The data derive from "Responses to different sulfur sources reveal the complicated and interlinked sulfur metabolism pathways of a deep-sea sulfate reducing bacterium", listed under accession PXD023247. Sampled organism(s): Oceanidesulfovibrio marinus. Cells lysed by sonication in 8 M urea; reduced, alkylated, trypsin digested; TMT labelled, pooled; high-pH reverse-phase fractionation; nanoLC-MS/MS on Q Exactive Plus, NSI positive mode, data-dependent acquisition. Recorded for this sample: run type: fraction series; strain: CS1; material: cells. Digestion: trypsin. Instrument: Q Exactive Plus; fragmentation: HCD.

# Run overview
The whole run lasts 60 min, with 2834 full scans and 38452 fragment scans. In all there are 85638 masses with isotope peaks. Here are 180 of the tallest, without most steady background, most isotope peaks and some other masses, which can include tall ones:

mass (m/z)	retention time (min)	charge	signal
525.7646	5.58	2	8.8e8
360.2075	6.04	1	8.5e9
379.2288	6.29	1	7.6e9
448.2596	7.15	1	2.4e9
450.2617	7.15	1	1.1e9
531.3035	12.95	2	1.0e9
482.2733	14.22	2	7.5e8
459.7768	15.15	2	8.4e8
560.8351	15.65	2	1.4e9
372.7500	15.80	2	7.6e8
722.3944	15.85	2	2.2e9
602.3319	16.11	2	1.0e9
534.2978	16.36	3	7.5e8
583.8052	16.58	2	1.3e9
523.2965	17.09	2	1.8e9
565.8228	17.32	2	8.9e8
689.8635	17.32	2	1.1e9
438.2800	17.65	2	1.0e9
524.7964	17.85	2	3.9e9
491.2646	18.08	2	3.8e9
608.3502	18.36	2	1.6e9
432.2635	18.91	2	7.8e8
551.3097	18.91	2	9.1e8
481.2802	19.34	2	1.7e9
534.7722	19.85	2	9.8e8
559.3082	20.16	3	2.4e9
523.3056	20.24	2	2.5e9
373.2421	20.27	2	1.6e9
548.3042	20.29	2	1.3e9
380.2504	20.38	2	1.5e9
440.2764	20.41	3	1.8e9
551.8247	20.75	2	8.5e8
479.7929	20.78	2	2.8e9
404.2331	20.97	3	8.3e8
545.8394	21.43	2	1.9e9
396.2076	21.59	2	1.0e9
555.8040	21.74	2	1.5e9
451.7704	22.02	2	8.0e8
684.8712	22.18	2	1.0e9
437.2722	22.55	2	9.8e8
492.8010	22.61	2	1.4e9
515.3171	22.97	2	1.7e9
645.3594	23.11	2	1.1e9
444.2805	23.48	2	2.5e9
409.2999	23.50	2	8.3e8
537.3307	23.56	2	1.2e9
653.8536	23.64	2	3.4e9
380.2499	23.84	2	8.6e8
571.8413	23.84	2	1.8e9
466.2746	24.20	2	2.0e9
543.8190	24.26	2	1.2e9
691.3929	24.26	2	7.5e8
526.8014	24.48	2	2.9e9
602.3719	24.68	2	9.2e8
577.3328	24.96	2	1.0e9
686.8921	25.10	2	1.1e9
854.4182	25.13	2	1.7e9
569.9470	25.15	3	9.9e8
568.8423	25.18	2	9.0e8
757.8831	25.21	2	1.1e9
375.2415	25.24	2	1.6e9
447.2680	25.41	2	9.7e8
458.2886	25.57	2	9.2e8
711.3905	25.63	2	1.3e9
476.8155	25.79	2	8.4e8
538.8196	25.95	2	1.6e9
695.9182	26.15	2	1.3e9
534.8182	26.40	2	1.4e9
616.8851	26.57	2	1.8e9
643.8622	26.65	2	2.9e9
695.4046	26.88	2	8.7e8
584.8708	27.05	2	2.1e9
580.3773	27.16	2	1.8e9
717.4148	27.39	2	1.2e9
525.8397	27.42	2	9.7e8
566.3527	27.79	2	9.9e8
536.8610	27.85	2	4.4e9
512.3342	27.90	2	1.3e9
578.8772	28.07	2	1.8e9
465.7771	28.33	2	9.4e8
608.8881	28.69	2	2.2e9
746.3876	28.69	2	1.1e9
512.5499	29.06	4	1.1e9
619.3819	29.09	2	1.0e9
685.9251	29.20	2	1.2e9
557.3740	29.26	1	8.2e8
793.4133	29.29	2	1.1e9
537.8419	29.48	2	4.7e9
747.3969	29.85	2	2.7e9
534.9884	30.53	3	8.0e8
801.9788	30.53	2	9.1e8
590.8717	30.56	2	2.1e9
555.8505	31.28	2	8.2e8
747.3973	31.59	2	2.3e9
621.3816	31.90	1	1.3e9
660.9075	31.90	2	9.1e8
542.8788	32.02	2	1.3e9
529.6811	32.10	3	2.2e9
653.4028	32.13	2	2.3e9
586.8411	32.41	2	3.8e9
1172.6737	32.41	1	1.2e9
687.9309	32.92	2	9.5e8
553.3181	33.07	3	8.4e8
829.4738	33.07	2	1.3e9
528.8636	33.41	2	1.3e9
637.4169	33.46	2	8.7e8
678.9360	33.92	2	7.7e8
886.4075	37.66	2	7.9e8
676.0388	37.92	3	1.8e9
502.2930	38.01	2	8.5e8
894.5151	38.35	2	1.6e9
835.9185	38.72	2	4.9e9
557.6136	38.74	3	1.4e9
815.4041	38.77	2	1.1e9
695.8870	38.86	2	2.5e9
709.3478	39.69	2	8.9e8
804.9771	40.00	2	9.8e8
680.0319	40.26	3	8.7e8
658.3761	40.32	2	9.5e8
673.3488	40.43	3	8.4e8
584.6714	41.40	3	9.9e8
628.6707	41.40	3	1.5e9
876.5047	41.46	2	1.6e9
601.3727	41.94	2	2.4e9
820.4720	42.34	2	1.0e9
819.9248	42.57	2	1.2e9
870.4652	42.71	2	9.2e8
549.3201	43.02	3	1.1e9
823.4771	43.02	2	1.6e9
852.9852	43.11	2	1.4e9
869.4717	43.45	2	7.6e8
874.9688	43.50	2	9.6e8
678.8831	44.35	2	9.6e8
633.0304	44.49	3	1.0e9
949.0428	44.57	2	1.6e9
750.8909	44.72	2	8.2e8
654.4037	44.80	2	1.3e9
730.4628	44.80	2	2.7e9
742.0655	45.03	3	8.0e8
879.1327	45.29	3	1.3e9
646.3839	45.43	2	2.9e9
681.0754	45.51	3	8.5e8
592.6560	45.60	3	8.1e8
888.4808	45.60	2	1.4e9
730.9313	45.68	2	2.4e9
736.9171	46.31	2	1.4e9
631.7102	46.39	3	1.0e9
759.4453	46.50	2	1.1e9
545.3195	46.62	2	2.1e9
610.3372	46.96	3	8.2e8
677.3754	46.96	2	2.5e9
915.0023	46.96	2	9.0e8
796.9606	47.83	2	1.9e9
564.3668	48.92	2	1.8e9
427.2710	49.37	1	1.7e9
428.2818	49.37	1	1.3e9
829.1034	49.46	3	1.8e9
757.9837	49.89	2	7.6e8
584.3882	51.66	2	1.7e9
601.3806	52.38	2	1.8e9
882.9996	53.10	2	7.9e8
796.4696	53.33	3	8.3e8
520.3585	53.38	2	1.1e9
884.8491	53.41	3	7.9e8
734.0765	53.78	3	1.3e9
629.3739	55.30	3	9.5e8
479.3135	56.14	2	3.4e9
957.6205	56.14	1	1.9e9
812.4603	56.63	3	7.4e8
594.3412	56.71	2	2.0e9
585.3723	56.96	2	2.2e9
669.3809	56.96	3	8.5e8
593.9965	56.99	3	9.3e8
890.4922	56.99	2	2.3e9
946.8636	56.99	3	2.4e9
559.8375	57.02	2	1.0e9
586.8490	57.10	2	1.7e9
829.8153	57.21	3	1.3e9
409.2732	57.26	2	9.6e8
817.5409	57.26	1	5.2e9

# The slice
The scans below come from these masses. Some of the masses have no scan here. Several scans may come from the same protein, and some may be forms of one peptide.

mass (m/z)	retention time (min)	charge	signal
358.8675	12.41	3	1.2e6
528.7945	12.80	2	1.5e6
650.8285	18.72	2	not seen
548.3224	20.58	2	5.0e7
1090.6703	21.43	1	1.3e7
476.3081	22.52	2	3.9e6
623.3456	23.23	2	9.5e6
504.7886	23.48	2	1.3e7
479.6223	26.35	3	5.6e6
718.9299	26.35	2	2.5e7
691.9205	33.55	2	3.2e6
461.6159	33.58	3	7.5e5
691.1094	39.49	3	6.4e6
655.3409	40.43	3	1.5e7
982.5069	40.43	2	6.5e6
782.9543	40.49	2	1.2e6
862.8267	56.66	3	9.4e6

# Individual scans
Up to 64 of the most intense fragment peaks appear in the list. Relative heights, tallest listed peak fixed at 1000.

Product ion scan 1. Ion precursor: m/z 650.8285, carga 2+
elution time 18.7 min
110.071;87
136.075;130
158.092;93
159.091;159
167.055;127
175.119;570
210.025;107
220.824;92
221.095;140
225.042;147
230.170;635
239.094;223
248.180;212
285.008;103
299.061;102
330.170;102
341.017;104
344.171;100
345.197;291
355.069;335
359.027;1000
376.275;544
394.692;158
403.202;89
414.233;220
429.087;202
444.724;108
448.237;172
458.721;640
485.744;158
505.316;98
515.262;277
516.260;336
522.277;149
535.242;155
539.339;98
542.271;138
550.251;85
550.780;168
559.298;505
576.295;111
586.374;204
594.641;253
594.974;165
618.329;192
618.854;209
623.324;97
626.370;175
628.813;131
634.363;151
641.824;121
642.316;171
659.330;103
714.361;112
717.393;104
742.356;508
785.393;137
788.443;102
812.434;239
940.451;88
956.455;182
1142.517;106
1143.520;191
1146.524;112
Rank 1: [TMT6plex]-DGNPEPTWR, probability 99%
From: Uncharacterized protein (DQK91_06830, A0A6P1ZIR7)
Ion assignments:
mz,ion
230.170,cleaved tag
175.119,y1
742.356,b5
559.298,y4
516.260,b3
345.197,b1
956.455,y8
642.316,prec-17(2+)
159.091,immonium W
542.271,y4-17
785.393,y6
641.824,prec-18(2+)
714.361,a5
344.171,y2-17
158.092,y1-17
940.451,b7

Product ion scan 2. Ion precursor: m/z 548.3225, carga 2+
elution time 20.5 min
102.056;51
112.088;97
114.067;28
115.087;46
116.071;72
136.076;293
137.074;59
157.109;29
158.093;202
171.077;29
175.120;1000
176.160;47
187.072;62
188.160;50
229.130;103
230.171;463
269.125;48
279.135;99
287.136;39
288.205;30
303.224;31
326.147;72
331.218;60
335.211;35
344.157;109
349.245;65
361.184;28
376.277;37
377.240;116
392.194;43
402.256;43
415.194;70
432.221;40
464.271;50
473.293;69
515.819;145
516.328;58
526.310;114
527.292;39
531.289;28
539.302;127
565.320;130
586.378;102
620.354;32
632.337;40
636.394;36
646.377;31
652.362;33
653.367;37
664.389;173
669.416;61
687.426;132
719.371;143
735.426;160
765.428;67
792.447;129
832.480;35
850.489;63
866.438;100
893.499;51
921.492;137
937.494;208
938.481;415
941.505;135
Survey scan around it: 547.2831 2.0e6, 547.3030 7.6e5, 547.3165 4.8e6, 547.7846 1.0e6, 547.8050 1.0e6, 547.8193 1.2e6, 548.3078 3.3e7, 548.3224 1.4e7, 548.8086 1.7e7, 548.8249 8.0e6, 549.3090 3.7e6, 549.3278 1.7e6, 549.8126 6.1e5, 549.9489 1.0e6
Rank 1: [TMT6plex]-TAALTYAR, probability 99%
From: Heterodisulfide reductase subunit E (DQK91_00245, A0A6P1ZPE2)
Ion assignments:
mz,ion
175.120,y1
230.171,cleaved tag
136.076,immonium Y
158.093,y1-17
687.426,b5
229.130,y2-17
586.378,b4
112.088,immonium R-17
473.293,b3
765.428,y7
850.489,b6
669.416,b5-18
331.218,b1
392.194,y3-17
402.256,b2
832.480,b6-18
303.224,a1
157.109,y1-18
Probable second peptide in the scan: [TMT6plex]-FSTVAGER [z=2] - y3 361.184, y4 432.221, b2 464.271, y5 531.289, b3 565.320, y6 632.337, b4 664.389, y7 719.371, b5 735.426, b6 792.447, b7 921.492

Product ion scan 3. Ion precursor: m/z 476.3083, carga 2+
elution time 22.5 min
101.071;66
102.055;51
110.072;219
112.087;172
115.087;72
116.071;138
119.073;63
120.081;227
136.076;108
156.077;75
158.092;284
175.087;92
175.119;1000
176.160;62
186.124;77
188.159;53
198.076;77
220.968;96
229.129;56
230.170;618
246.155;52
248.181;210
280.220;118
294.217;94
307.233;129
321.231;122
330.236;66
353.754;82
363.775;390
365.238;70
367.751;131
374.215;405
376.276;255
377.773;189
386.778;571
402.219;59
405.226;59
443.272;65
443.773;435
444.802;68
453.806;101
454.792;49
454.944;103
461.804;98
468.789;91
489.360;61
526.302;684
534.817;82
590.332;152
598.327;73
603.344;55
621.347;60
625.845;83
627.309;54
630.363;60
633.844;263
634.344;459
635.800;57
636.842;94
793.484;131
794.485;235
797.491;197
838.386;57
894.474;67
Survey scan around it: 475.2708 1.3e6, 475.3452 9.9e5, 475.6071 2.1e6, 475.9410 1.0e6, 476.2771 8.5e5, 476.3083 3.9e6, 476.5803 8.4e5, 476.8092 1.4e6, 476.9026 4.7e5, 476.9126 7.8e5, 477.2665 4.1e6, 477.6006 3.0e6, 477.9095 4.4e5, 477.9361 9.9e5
Rank 1: no confident match

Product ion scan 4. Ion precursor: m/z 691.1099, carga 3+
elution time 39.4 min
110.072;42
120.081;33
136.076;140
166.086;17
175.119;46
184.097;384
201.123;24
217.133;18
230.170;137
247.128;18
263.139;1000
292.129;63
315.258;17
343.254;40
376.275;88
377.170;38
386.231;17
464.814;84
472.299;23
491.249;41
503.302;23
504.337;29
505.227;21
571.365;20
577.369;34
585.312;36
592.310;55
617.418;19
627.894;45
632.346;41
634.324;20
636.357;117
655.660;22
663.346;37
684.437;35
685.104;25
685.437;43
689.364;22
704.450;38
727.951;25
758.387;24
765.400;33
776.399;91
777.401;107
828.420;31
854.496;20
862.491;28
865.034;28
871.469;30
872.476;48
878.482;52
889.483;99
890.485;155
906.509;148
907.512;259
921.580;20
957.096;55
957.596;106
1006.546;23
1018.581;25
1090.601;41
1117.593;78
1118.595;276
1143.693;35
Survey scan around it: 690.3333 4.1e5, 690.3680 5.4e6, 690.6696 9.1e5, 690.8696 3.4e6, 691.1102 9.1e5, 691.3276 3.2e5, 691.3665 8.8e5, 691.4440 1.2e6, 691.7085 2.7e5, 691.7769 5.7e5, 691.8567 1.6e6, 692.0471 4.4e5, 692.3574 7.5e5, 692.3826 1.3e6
Rank 1: [TMT6plex]-IEVK[TMT6plex]PGATLSLQK[TMT6plex], probability 90%
From: mannose-1-phosphate guanylyltransferase (E8L03_01180, A0ABX6NCU4)
Ion assignments:
mz,ion
230.170,cleaved tag
376.275,y1
464.814,b4(2+)
627.894,b8(2+)
685.437,prec-17(3+)
343.254,b1
704.450,y4
1143.693,y9
684.437,b9(2+)
577.369,b7(2+)
504.337,y2
865.034,y12(2+)
727.951,b10(2+)
685.104,prec-18(3+)
472.299,b2
571.365,b3
617.418,y3
315.258,a1

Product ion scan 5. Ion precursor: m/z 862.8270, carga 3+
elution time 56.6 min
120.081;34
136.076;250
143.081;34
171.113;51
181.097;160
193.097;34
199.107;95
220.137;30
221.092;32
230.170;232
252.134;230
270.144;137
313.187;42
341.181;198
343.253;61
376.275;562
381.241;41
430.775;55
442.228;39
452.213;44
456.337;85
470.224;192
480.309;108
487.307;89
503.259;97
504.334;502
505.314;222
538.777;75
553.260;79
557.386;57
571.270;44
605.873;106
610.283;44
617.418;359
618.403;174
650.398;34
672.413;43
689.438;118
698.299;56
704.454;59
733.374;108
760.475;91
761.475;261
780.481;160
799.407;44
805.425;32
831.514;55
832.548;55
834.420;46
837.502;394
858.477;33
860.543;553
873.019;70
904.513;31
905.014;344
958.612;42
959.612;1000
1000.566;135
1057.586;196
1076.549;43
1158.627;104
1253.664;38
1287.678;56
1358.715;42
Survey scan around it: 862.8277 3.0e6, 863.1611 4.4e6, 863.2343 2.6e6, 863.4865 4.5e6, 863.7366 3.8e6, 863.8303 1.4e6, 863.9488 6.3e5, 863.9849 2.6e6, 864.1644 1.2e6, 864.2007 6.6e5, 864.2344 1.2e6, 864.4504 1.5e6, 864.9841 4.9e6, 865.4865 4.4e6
Rank 1: [TMT6plex]-LITFGVVPTAAETGYGYIQK[TMT6plex], probability 99%
From: mannose-1-phosphate guanylyltransferase (E8L03_01180, A0ABX6NCU4)
Ion assignments:
mz,ion
959.612,b7
376.275,y1
860.543,b6
504.334,y2
837.502,y5
617.418,y3
761.475,b5
136.076,immonium Y
230.170,cleaved tag
252.134,internal-PTA-18
341.181,internal-PTAA
1057.586,y7
470.224,internal-PTAAE
780.481,y4
181.097,internal-PT-18
270.144,internal-PTA
1000.566,y6
1158.627,y8
199.107,internal-PT
487.307,y2-17
456.337,b2
343.253,b1
704.454,b4
557.386,b3
1287.678,y9
832.548,a6
171.113,internal-PT-28
571.270,internal-PTAAET
1358.715,y10
193.097,internal-GY-28
120.081,immonium F
143.081,internal-AA
805.425,y13-18(2+)
221.092,internal-GY
Probable second peptide in the scan: [TMT6plex]-LESLGEM[Oxidation]AYVLK[TMT6plex]PLDQDEIAAALEK[TMT6plex] [z=4] - y2 505.314, y3 618.403, b4 672.413, y4 689.438, y5 760.475, y6 831.514, b6 858.477, b8 1076.549

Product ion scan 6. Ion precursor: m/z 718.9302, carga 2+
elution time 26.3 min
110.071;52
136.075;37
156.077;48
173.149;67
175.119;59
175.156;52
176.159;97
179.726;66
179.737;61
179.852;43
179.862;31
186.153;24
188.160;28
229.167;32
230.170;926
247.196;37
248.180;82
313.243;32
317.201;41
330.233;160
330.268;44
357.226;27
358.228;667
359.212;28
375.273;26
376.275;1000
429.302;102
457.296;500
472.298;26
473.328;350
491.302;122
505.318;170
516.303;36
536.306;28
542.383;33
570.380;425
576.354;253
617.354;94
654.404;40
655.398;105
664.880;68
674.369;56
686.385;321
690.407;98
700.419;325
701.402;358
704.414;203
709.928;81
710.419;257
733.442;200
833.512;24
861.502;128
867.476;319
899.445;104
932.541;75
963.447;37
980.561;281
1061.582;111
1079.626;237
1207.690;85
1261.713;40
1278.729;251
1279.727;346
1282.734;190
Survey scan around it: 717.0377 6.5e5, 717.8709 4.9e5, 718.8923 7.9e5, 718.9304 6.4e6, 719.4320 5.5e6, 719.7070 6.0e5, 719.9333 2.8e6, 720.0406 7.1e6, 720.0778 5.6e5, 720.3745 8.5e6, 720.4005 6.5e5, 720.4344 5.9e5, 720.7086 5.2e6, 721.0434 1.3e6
Rank 1: [TMT6plex]-QVLYQAEK[TMT6plex], probability 99%
From: DeoR family transcriptional regulator (DQK91_16800, A0A6P1ZE29)
Ion assignments:
mz,ion
376.275,y1
230.170,cleaved tag
358.228,b1
457.296,b2
570.380,b3
867.476,y5
980.561,y6
710.419,prec-17(2+)
576.354,y3
1079.626,y7
704.414,y4
733.442,b4
505.318,y2
330.233,a1
861.502,b5
1061.582,b7
429.302,a2
709.928,prec-18(2+)
932.541,b6
136.075,immonium Y
542.383,a3
833.512,a5

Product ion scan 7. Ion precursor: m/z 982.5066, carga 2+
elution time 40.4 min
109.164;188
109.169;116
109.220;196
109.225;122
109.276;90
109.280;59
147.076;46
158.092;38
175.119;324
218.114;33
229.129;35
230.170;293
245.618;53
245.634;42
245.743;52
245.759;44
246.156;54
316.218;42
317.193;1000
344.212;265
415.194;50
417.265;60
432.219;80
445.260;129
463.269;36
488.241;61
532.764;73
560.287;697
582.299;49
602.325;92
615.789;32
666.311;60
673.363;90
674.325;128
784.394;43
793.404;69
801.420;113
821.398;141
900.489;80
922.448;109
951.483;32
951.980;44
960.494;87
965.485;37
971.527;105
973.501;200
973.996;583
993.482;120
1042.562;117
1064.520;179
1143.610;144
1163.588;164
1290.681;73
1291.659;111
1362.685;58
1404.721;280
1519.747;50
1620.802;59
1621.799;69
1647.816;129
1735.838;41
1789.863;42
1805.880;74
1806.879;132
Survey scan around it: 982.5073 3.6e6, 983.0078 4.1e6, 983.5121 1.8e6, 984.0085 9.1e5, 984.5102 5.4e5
Rank 1: [TMT6plex]-NTDNFTAAVQAGIDAAR, probability 99%
From: mannose-1-phosphate guanylyltransferase (E8L03_01180, A0ABX6NCU4)
Ion assignments:
mz,ion
317.193,y3
560.287,b3
973.996,prec-17(2+)
175.119,y1
230.170,cleaved tag
1404.721,y14
344.212,b1
973.501,prec-18(2+)
1064.520,b8
1163.588,b9
1143.610,y12
821.398,b5
445.260,b2
1647.816,b14
674.325,b4
993.482,b7
1042.562,y11
801.420,y8
922.448,b6
971.527,y10
602.325,y6
673.363,y7
900.489,y9
432.219,y4
1290.681,y13
793.404,a5
1621.799,y16+i
417.265,a2
1620.802,y16
1362.685,b11
246.156,y2
1519.747,y15
415.194,y4-17
784.394,y8-17
316.218,a1
158.092,y1-17
965.485,a7
229.129,y2-17

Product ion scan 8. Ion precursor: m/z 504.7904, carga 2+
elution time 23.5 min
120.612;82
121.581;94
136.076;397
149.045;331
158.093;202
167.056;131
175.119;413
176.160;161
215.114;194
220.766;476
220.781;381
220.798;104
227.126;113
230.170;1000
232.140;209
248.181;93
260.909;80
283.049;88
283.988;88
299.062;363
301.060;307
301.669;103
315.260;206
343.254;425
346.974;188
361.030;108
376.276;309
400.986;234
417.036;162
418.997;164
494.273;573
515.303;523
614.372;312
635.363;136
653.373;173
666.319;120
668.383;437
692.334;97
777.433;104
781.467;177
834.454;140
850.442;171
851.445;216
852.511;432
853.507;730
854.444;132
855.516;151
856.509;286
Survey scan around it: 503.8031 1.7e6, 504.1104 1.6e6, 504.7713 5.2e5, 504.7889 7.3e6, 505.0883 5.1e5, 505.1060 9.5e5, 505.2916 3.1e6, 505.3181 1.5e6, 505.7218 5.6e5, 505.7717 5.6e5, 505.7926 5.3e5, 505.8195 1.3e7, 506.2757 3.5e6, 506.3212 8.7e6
Rank 1: [TMT6plex]-LGDVYGR, probability 70%
From: mannose-1-phosphate guanylyltransferase (E8L03_01180, A0ABX6NCU4), if the peptide is right
Ion assignments:
mz,ion
230.170,cleaved tag
494.273,y4
515.303,b3
343.254,b1
175.119,y1
136.076,immonium Y
614.372,b4
232.140,y2
315.260,a1
158.093,y1-17
215.114,y2-17
834.454,b6
666.319,y6
777.433,b5

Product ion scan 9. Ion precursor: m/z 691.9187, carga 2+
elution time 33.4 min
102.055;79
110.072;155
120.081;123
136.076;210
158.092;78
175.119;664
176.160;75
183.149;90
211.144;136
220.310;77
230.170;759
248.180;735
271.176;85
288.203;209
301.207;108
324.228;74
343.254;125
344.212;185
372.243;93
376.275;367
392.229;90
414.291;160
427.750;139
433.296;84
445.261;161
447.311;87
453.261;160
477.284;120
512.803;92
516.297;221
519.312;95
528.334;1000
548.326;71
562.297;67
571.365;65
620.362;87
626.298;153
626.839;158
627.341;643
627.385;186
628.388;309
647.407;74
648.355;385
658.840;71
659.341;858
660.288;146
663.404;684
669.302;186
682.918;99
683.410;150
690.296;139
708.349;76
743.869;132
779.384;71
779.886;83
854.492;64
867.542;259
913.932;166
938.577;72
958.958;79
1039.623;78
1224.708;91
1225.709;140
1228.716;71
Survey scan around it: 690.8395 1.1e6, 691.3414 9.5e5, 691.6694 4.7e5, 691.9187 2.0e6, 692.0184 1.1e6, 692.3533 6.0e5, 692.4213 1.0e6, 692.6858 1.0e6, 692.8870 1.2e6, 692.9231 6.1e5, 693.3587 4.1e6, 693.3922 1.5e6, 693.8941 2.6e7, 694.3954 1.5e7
Rank 1: [TMT6plex]-NTAPAVAVAALR, probability 99%
From: mannose-1-phosphate guanylyltransferase (E8L03_01180, A0ABX6NCU4)
Ion assignments:
mz,ion
230.170,cleaved tag
175.119,y1
867.542,y9
516.297,b3
288.203,y2
344.212,b1
445.261,b2
683.410,prec-17(2+)
682.918,prec-18(2+)
271.176,y2-17
1039.623,y11
158.092,y1-17
938.577,y10
854.492,b7

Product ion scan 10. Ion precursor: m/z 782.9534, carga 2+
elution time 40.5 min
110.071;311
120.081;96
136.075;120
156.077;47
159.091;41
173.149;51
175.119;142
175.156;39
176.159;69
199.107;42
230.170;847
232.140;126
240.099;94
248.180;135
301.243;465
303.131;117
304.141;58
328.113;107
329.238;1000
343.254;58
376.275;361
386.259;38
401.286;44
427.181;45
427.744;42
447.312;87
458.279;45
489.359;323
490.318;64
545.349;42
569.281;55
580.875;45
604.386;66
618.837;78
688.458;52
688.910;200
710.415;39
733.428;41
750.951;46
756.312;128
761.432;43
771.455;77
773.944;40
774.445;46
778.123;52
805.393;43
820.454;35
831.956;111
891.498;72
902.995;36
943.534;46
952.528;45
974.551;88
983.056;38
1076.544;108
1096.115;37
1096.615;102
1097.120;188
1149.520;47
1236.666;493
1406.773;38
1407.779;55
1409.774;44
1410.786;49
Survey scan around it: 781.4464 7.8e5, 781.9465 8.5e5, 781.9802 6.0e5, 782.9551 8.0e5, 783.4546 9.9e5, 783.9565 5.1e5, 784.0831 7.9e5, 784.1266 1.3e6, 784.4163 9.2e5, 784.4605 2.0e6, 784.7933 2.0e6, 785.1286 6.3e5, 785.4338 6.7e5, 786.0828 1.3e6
Rank 1: [TMT6plex]-VPTFSAEDIK[TMT6plex], probability 99%
From: DNA-binding transcriptional regulator (E8L03_00645, A0ABX6NA97)
Ion assignments:
mz,ion
329.238,b1
230.170,cleaved tag
1236.666,y9
301.243,a1
376.275,y1
489.359,y2
1076.544,b8
120.081,immonium F
618.837,y9(2+)
891.498,y6
604.386,y3
774.445,prec-17(2+)
761.432,b5
199.107,internal-PT
733.428,y4
773.944,prec-18(2+)

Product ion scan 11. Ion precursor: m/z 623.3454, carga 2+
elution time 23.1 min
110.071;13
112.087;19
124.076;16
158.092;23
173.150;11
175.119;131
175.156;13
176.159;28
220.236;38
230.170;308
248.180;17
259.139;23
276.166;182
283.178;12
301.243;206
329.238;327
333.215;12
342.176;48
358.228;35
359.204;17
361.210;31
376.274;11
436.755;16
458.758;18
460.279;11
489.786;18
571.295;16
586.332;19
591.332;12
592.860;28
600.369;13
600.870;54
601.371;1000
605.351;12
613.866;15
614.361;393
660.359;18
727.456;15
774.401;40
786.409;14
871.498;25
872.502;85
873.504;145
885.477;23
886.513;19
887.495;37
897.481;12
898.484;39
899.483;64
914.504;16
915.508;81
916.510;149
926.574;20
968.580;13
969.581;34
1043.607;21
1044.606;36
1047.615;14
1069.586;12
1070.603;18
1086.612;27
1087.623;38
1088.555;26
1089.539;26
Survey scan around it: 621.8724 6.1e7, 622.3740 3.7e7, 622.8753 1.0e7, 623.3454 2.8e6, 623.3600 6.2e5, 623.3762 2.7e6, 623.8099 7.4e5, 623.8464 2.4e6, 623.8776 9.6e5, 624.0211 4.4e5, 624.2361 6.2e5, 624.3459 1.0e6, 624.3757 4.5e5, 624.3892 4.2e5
Rank 1: [TMT6plex]-MVAENIPSR, probability 90%
From: DeoR family transcriptional regulator (DQK91_16800, A0A6P1ZE29)
Ion assignments:
mz,ion
230.170,cleaved tag
175.119,y1
342.176,y3-17
774.401,b5
361.210,b1
158.092,y1-17
885.477,y8
112.087,immonium R-17
586.332,y5
660.359,b4
359.204,y3
786.409,y7
333.215,a1
460.279,b2

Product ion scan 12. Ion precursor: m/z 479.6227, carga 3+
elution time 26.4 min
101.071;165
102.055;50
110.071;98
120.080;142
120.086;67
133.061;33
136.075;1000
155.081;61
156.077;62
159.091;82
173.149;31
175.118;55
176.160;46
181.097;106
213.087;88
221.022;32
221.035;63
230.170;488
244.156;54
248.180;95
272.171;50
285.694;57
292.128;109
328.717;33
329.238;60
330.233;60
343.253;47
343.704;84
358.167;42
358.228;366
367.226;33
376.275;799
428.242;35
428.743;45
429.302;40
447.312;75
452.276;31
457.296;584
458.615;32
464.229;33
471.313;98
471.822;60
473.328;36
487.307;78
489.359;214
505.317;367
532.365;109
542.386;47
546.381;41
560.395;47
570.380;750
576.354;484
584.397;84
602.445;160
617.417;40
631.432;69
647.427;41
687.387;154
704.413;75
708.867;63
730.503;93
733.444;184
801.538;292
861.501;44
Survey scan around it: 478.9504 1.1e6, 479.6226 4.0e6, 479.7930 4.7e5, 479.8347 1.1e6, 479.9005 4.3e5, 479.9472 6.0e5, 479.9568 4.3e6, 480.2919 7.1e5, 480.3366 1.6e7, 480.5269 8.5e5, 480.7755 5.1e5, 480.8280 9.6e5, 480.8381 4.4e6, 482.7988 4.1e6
Same neutral mass as scan 6, in a different charge state and at about the same time. The peaks in common include that scan's b2, b3, b4, b5, y1, y2, y3 and y4.
Rank 1: [TMT6plex]-QVLYQAEK[TMT6plex], probability 99%
From: DeoR family transcriptional regulator (DQK91_16800, A0A6P1ZE29)
Ion assignments:
mz,ion
136.075,immonium Y
376.275,y1
570.380,b3
457.296,b2
230.170,cleaved tag
576.354,y3
505.317,y2
358.228,b1
733.444,b4
101.071,immonium Q
687.387,y4-17
292.128,internal-YQ
343.704,y4-18(2+)
487.307,y2-18
704.413,y4
330.233,a1
244.156,y2-18(2+)
102.055,immonium E
542.386,a3
861.501,b5
429.302,a2

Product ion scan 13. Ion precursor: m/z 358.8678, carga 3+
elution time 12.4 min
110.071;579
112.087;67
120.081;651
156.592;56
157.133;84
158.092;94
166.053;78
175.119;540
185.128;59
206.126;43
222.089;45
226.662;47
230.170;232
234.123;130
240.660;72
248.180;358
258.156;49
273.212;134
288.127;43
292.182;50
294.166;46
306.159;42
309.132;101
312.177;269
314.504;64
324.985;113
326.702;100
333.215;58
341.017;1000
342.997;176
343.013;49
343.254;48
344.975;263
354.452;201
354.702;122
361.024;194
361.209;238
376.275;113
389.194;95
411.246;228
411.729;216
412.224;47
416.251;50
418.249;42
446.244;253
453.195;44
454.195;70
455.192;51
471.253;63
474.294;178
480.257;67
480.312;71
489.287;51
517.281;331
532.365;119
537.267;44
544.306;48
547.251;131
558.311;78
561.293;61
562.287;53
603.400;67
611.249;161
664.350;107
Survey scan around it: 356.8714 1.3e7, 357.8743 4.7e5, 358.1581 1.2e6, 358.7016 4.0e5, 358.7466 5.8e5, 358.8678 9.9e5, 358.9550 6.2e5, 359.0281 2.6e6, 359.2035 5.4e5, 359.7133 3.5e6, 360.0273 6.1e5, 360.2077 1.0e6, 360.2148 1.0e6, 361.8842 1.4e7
Rank 1: [TMT6plex]-SEAFVHR, probability 98%
From: mannose-1-phosphate guanylyltransferase (E8L03_01180, A0ABX6NCU4)
Ion assignments:
mz,ion
120.081,immonium F
110.071,immonium H
175.119,y1
517.281,b3
312.177,y2
446.244,b2
230.170,cleaved tag
411.246,y3
664.350,b4
158.092,y1-17
558.311,y4
112.087,immonium R-17
156.592,y2(2+)
489.287,a3
294.166,y2-18
206.126,y3(2+)
418.249,a2

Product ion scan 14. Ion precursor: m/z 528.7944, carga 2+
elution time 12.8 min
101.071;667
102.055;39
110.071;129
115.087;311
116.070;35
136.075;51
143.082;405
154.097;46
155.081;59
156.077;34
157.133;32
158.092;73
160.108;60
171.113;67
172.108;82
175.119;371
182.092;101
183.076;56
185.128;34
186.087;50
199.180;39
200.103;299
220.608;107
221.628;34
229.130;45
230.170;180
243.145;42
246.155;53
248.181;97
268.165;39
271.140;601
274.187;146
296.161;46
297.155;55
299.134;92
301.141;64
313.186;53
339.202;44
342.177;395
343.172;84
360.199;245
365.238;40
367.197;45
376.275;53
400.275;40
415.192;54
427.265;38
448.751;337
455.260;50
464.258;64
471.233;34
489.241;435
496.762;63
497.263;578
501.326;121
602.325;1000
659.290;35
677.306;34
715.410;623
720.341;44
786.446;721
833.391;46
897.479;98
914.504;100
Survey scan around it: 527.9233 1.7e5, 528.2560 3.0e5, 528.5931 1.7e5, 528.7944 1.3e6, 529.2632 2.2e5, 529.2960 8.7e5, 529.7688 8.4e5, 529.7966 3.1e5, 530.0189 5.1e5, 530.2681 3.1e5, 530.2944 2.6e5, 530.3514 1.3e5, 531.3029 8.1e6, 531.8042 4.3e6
Rank 1: AAQAIIENAR, probability 99%
From: DeoR family transcriptional regulator (DQK91_16800, A0A6P1ZE29)
Ion assignments:
mz,ion
602.325,y5
786.446,y7
101.071,immonium Q
715.410,y6
271.140,b3
489.241,y4
143.082,b2
342.177,b4
175.119,y1
448.751,y8-18(2+)
115.087,a2
200.103,internal-AQ
360.199,y3
914.504,y8
897.479,y8-17
343.172,y3-17
172.108,internal-AQ-28
158.092,y1-17
313.186,internal-QAI
246.155,y2
186.087,internal-NA
455.260,b5
229.130,y2-17
243.145,a3
102.055,immonium E
427.265,a5
185.128,internal-AI
471.233,y4-18
157.133,internal-AI-28

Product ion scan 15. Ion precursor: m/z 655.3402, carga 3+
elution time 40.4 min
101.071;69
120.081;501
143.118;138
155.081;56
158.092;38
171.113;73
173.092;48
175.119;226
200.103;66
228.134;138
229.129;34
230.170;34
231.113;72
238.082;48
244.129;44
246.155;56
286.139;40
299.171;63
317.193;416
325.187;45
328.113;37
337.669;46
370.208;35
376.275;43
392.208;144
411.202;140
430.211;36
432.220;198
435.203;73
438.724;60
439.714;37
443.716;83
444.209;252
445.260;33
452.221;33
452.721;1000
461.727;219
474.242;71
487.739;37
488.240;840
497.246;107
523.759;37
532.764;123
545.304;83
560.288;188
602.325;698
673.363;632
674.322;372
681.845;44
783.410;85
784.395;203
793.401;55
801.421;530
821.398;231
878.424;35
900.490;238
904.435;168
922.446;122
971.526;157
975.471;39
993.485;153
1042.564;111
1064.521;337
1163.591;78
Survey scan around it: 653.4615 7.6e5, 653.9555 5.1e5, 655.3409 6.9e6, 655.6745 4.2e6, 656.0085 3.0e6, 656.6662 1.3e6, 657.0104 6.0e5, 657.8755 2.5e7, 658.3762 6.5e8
The same neutral mass as scan 7, at another charge and at about the same time. The peaks in common include that scan's y3, y4, y6, y7, y8, y9, y10 and y11.
Rank 1: [TMT6plex]-NTDNFTAAVQAGIDAAR, probability 99%
From: mannose-1-phosphate guanylyltransferase (E8L03_01180, A0ABX6NCU4)
Ion assignments:
mz,ion
602.325,y6
673.363,y7
801.421,y8
120.081,immonium F
317.193,y3
1064.521,b8
900.490,y9
821.398,b5
175.119,y1
784.395,y8-17
432.220,y4
560.288,b3
904.435,b6-18
971.526,y10
993.485,b7
392.208,y8-18(2+)
228.134,internal-VQ
143.118,internal-AV-28
922.446,b6
1042.564,y11
783.410,y8-18
545.304,y5
1163.591,b9
171.113,internal-AV
101.071,immonium Q
200.103,internal-QA
299.171,internal-AVQ
246.155,y2
155.081,internal-TA-18
793.401,a5
173.092,internal-TA
244.129,internal-TAA
286.139,internal-GID
975.471,b7-18
158.092,y1-17
370.208,internal-AAVQ
230.170,cleaved tag
229.129,y2-17
445.260,b2

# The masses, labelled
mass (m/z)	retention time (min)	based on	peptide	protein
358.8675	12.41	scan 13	[TMT6plex]-SEAFVHR	mannose-1-phosphate guanylyltransferase (A0ABX6NCU4)
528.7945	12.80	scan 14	AAQAIIENAR	DeoR family transcriptional regulator (A0A6P1ZE29)
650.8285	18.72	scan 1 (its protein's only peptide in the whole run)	[TMT6plex]-DGNPEPTWR	Uncharacterized protein (A0A6P1ZIR7) (rests on one peptide)
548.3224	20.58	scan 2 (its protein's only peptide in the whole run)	[TMT6plex]-TAALTYAR	Heterodisulfide reductase subunit E (A0A6P1ZPE2) (rests on one peptide)
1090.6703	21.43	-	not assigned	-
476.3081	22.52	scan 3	not assigned	-
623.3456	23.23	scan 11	[TMT6plex]-MVAENIPSR	DeoR family transcriptional regulator (A0A6P1ZE29)
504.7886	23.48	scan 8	[TMT6plex]-LGDVYGR (uncertain)	mannose-1-phosphate guanylyltransferase (A0ABX6NCU4), if the peptide is right
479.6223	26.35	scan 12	[TMT6plex]-QVLYQAEK[TMT6plex]	DeoR family transcriptional regulator (A0A6P1ZE29)
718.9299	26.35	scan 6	[TMT6plex]-QVLYQAEK[TMT6plex]	DeoR family transcriptional regulator (A0A6P1ZE29)
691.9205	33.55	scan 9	[TMT6plex]-NTAPAVAVAALR	mannose-1-phosphate guanylyltransferase (A0ABX6NCU4)
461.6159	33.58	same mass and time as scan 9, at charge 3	[TMT6plex]-NTAPAVAVAALR	mannose-1-phosphate guanylyltransferase (A0ABX6NCU4)
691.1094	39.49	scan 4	[TMT6plex]-IEVK[TMT6plex]PGATLSLQK[TMT6plex]	mannose-1-phosphate guanylyltransferase (A0ABX6NCU4)
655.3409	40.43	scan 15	[TMT6plex]-NTDNFTAAVQAGIDAAR	mannose-1-phosphate guanylyltransferase (A0ABX6NCU4)
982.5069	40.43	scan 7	[TMT6plex]-NTDNFTAAVQAGIDAAR	mannose-1-phosphate guanylyltransferase (A0ABX6NCU4)
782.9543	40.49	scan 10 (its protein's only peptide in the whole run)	[TMT6plex]-VPTFSAEDIK[TMT6plex]	DNA-binding transcriptional regulator (A0ABX6NA97) (rests on one peptide)
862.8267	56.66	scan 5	[TMT6plex]-LITFGVVPTAAETGYGYIQK[TMT6plex]	mannose-1-phosphate guanylyltransferase (A0ABX6NCU4)

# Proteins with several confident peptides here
- Scans 4, 5, 7, 9, 13 and 15: 5 peptides of mannose-1-phosphate guanylyltransferase (E8L03_01180, A0ABX6NCU4). These scans cover residues 87-98, 119-135, 139-158, 354-360 and 383-395 of its 478 residues. Scan 8 may belong here too.
- Scans 6, 11, 12 and 14: 3 peptides of DeoR family transcriptional regulator (DQK91_16800, A0A6P1ZE29). These scans cover residues 62-69, 75-83 and 182-191 of its 249 residues.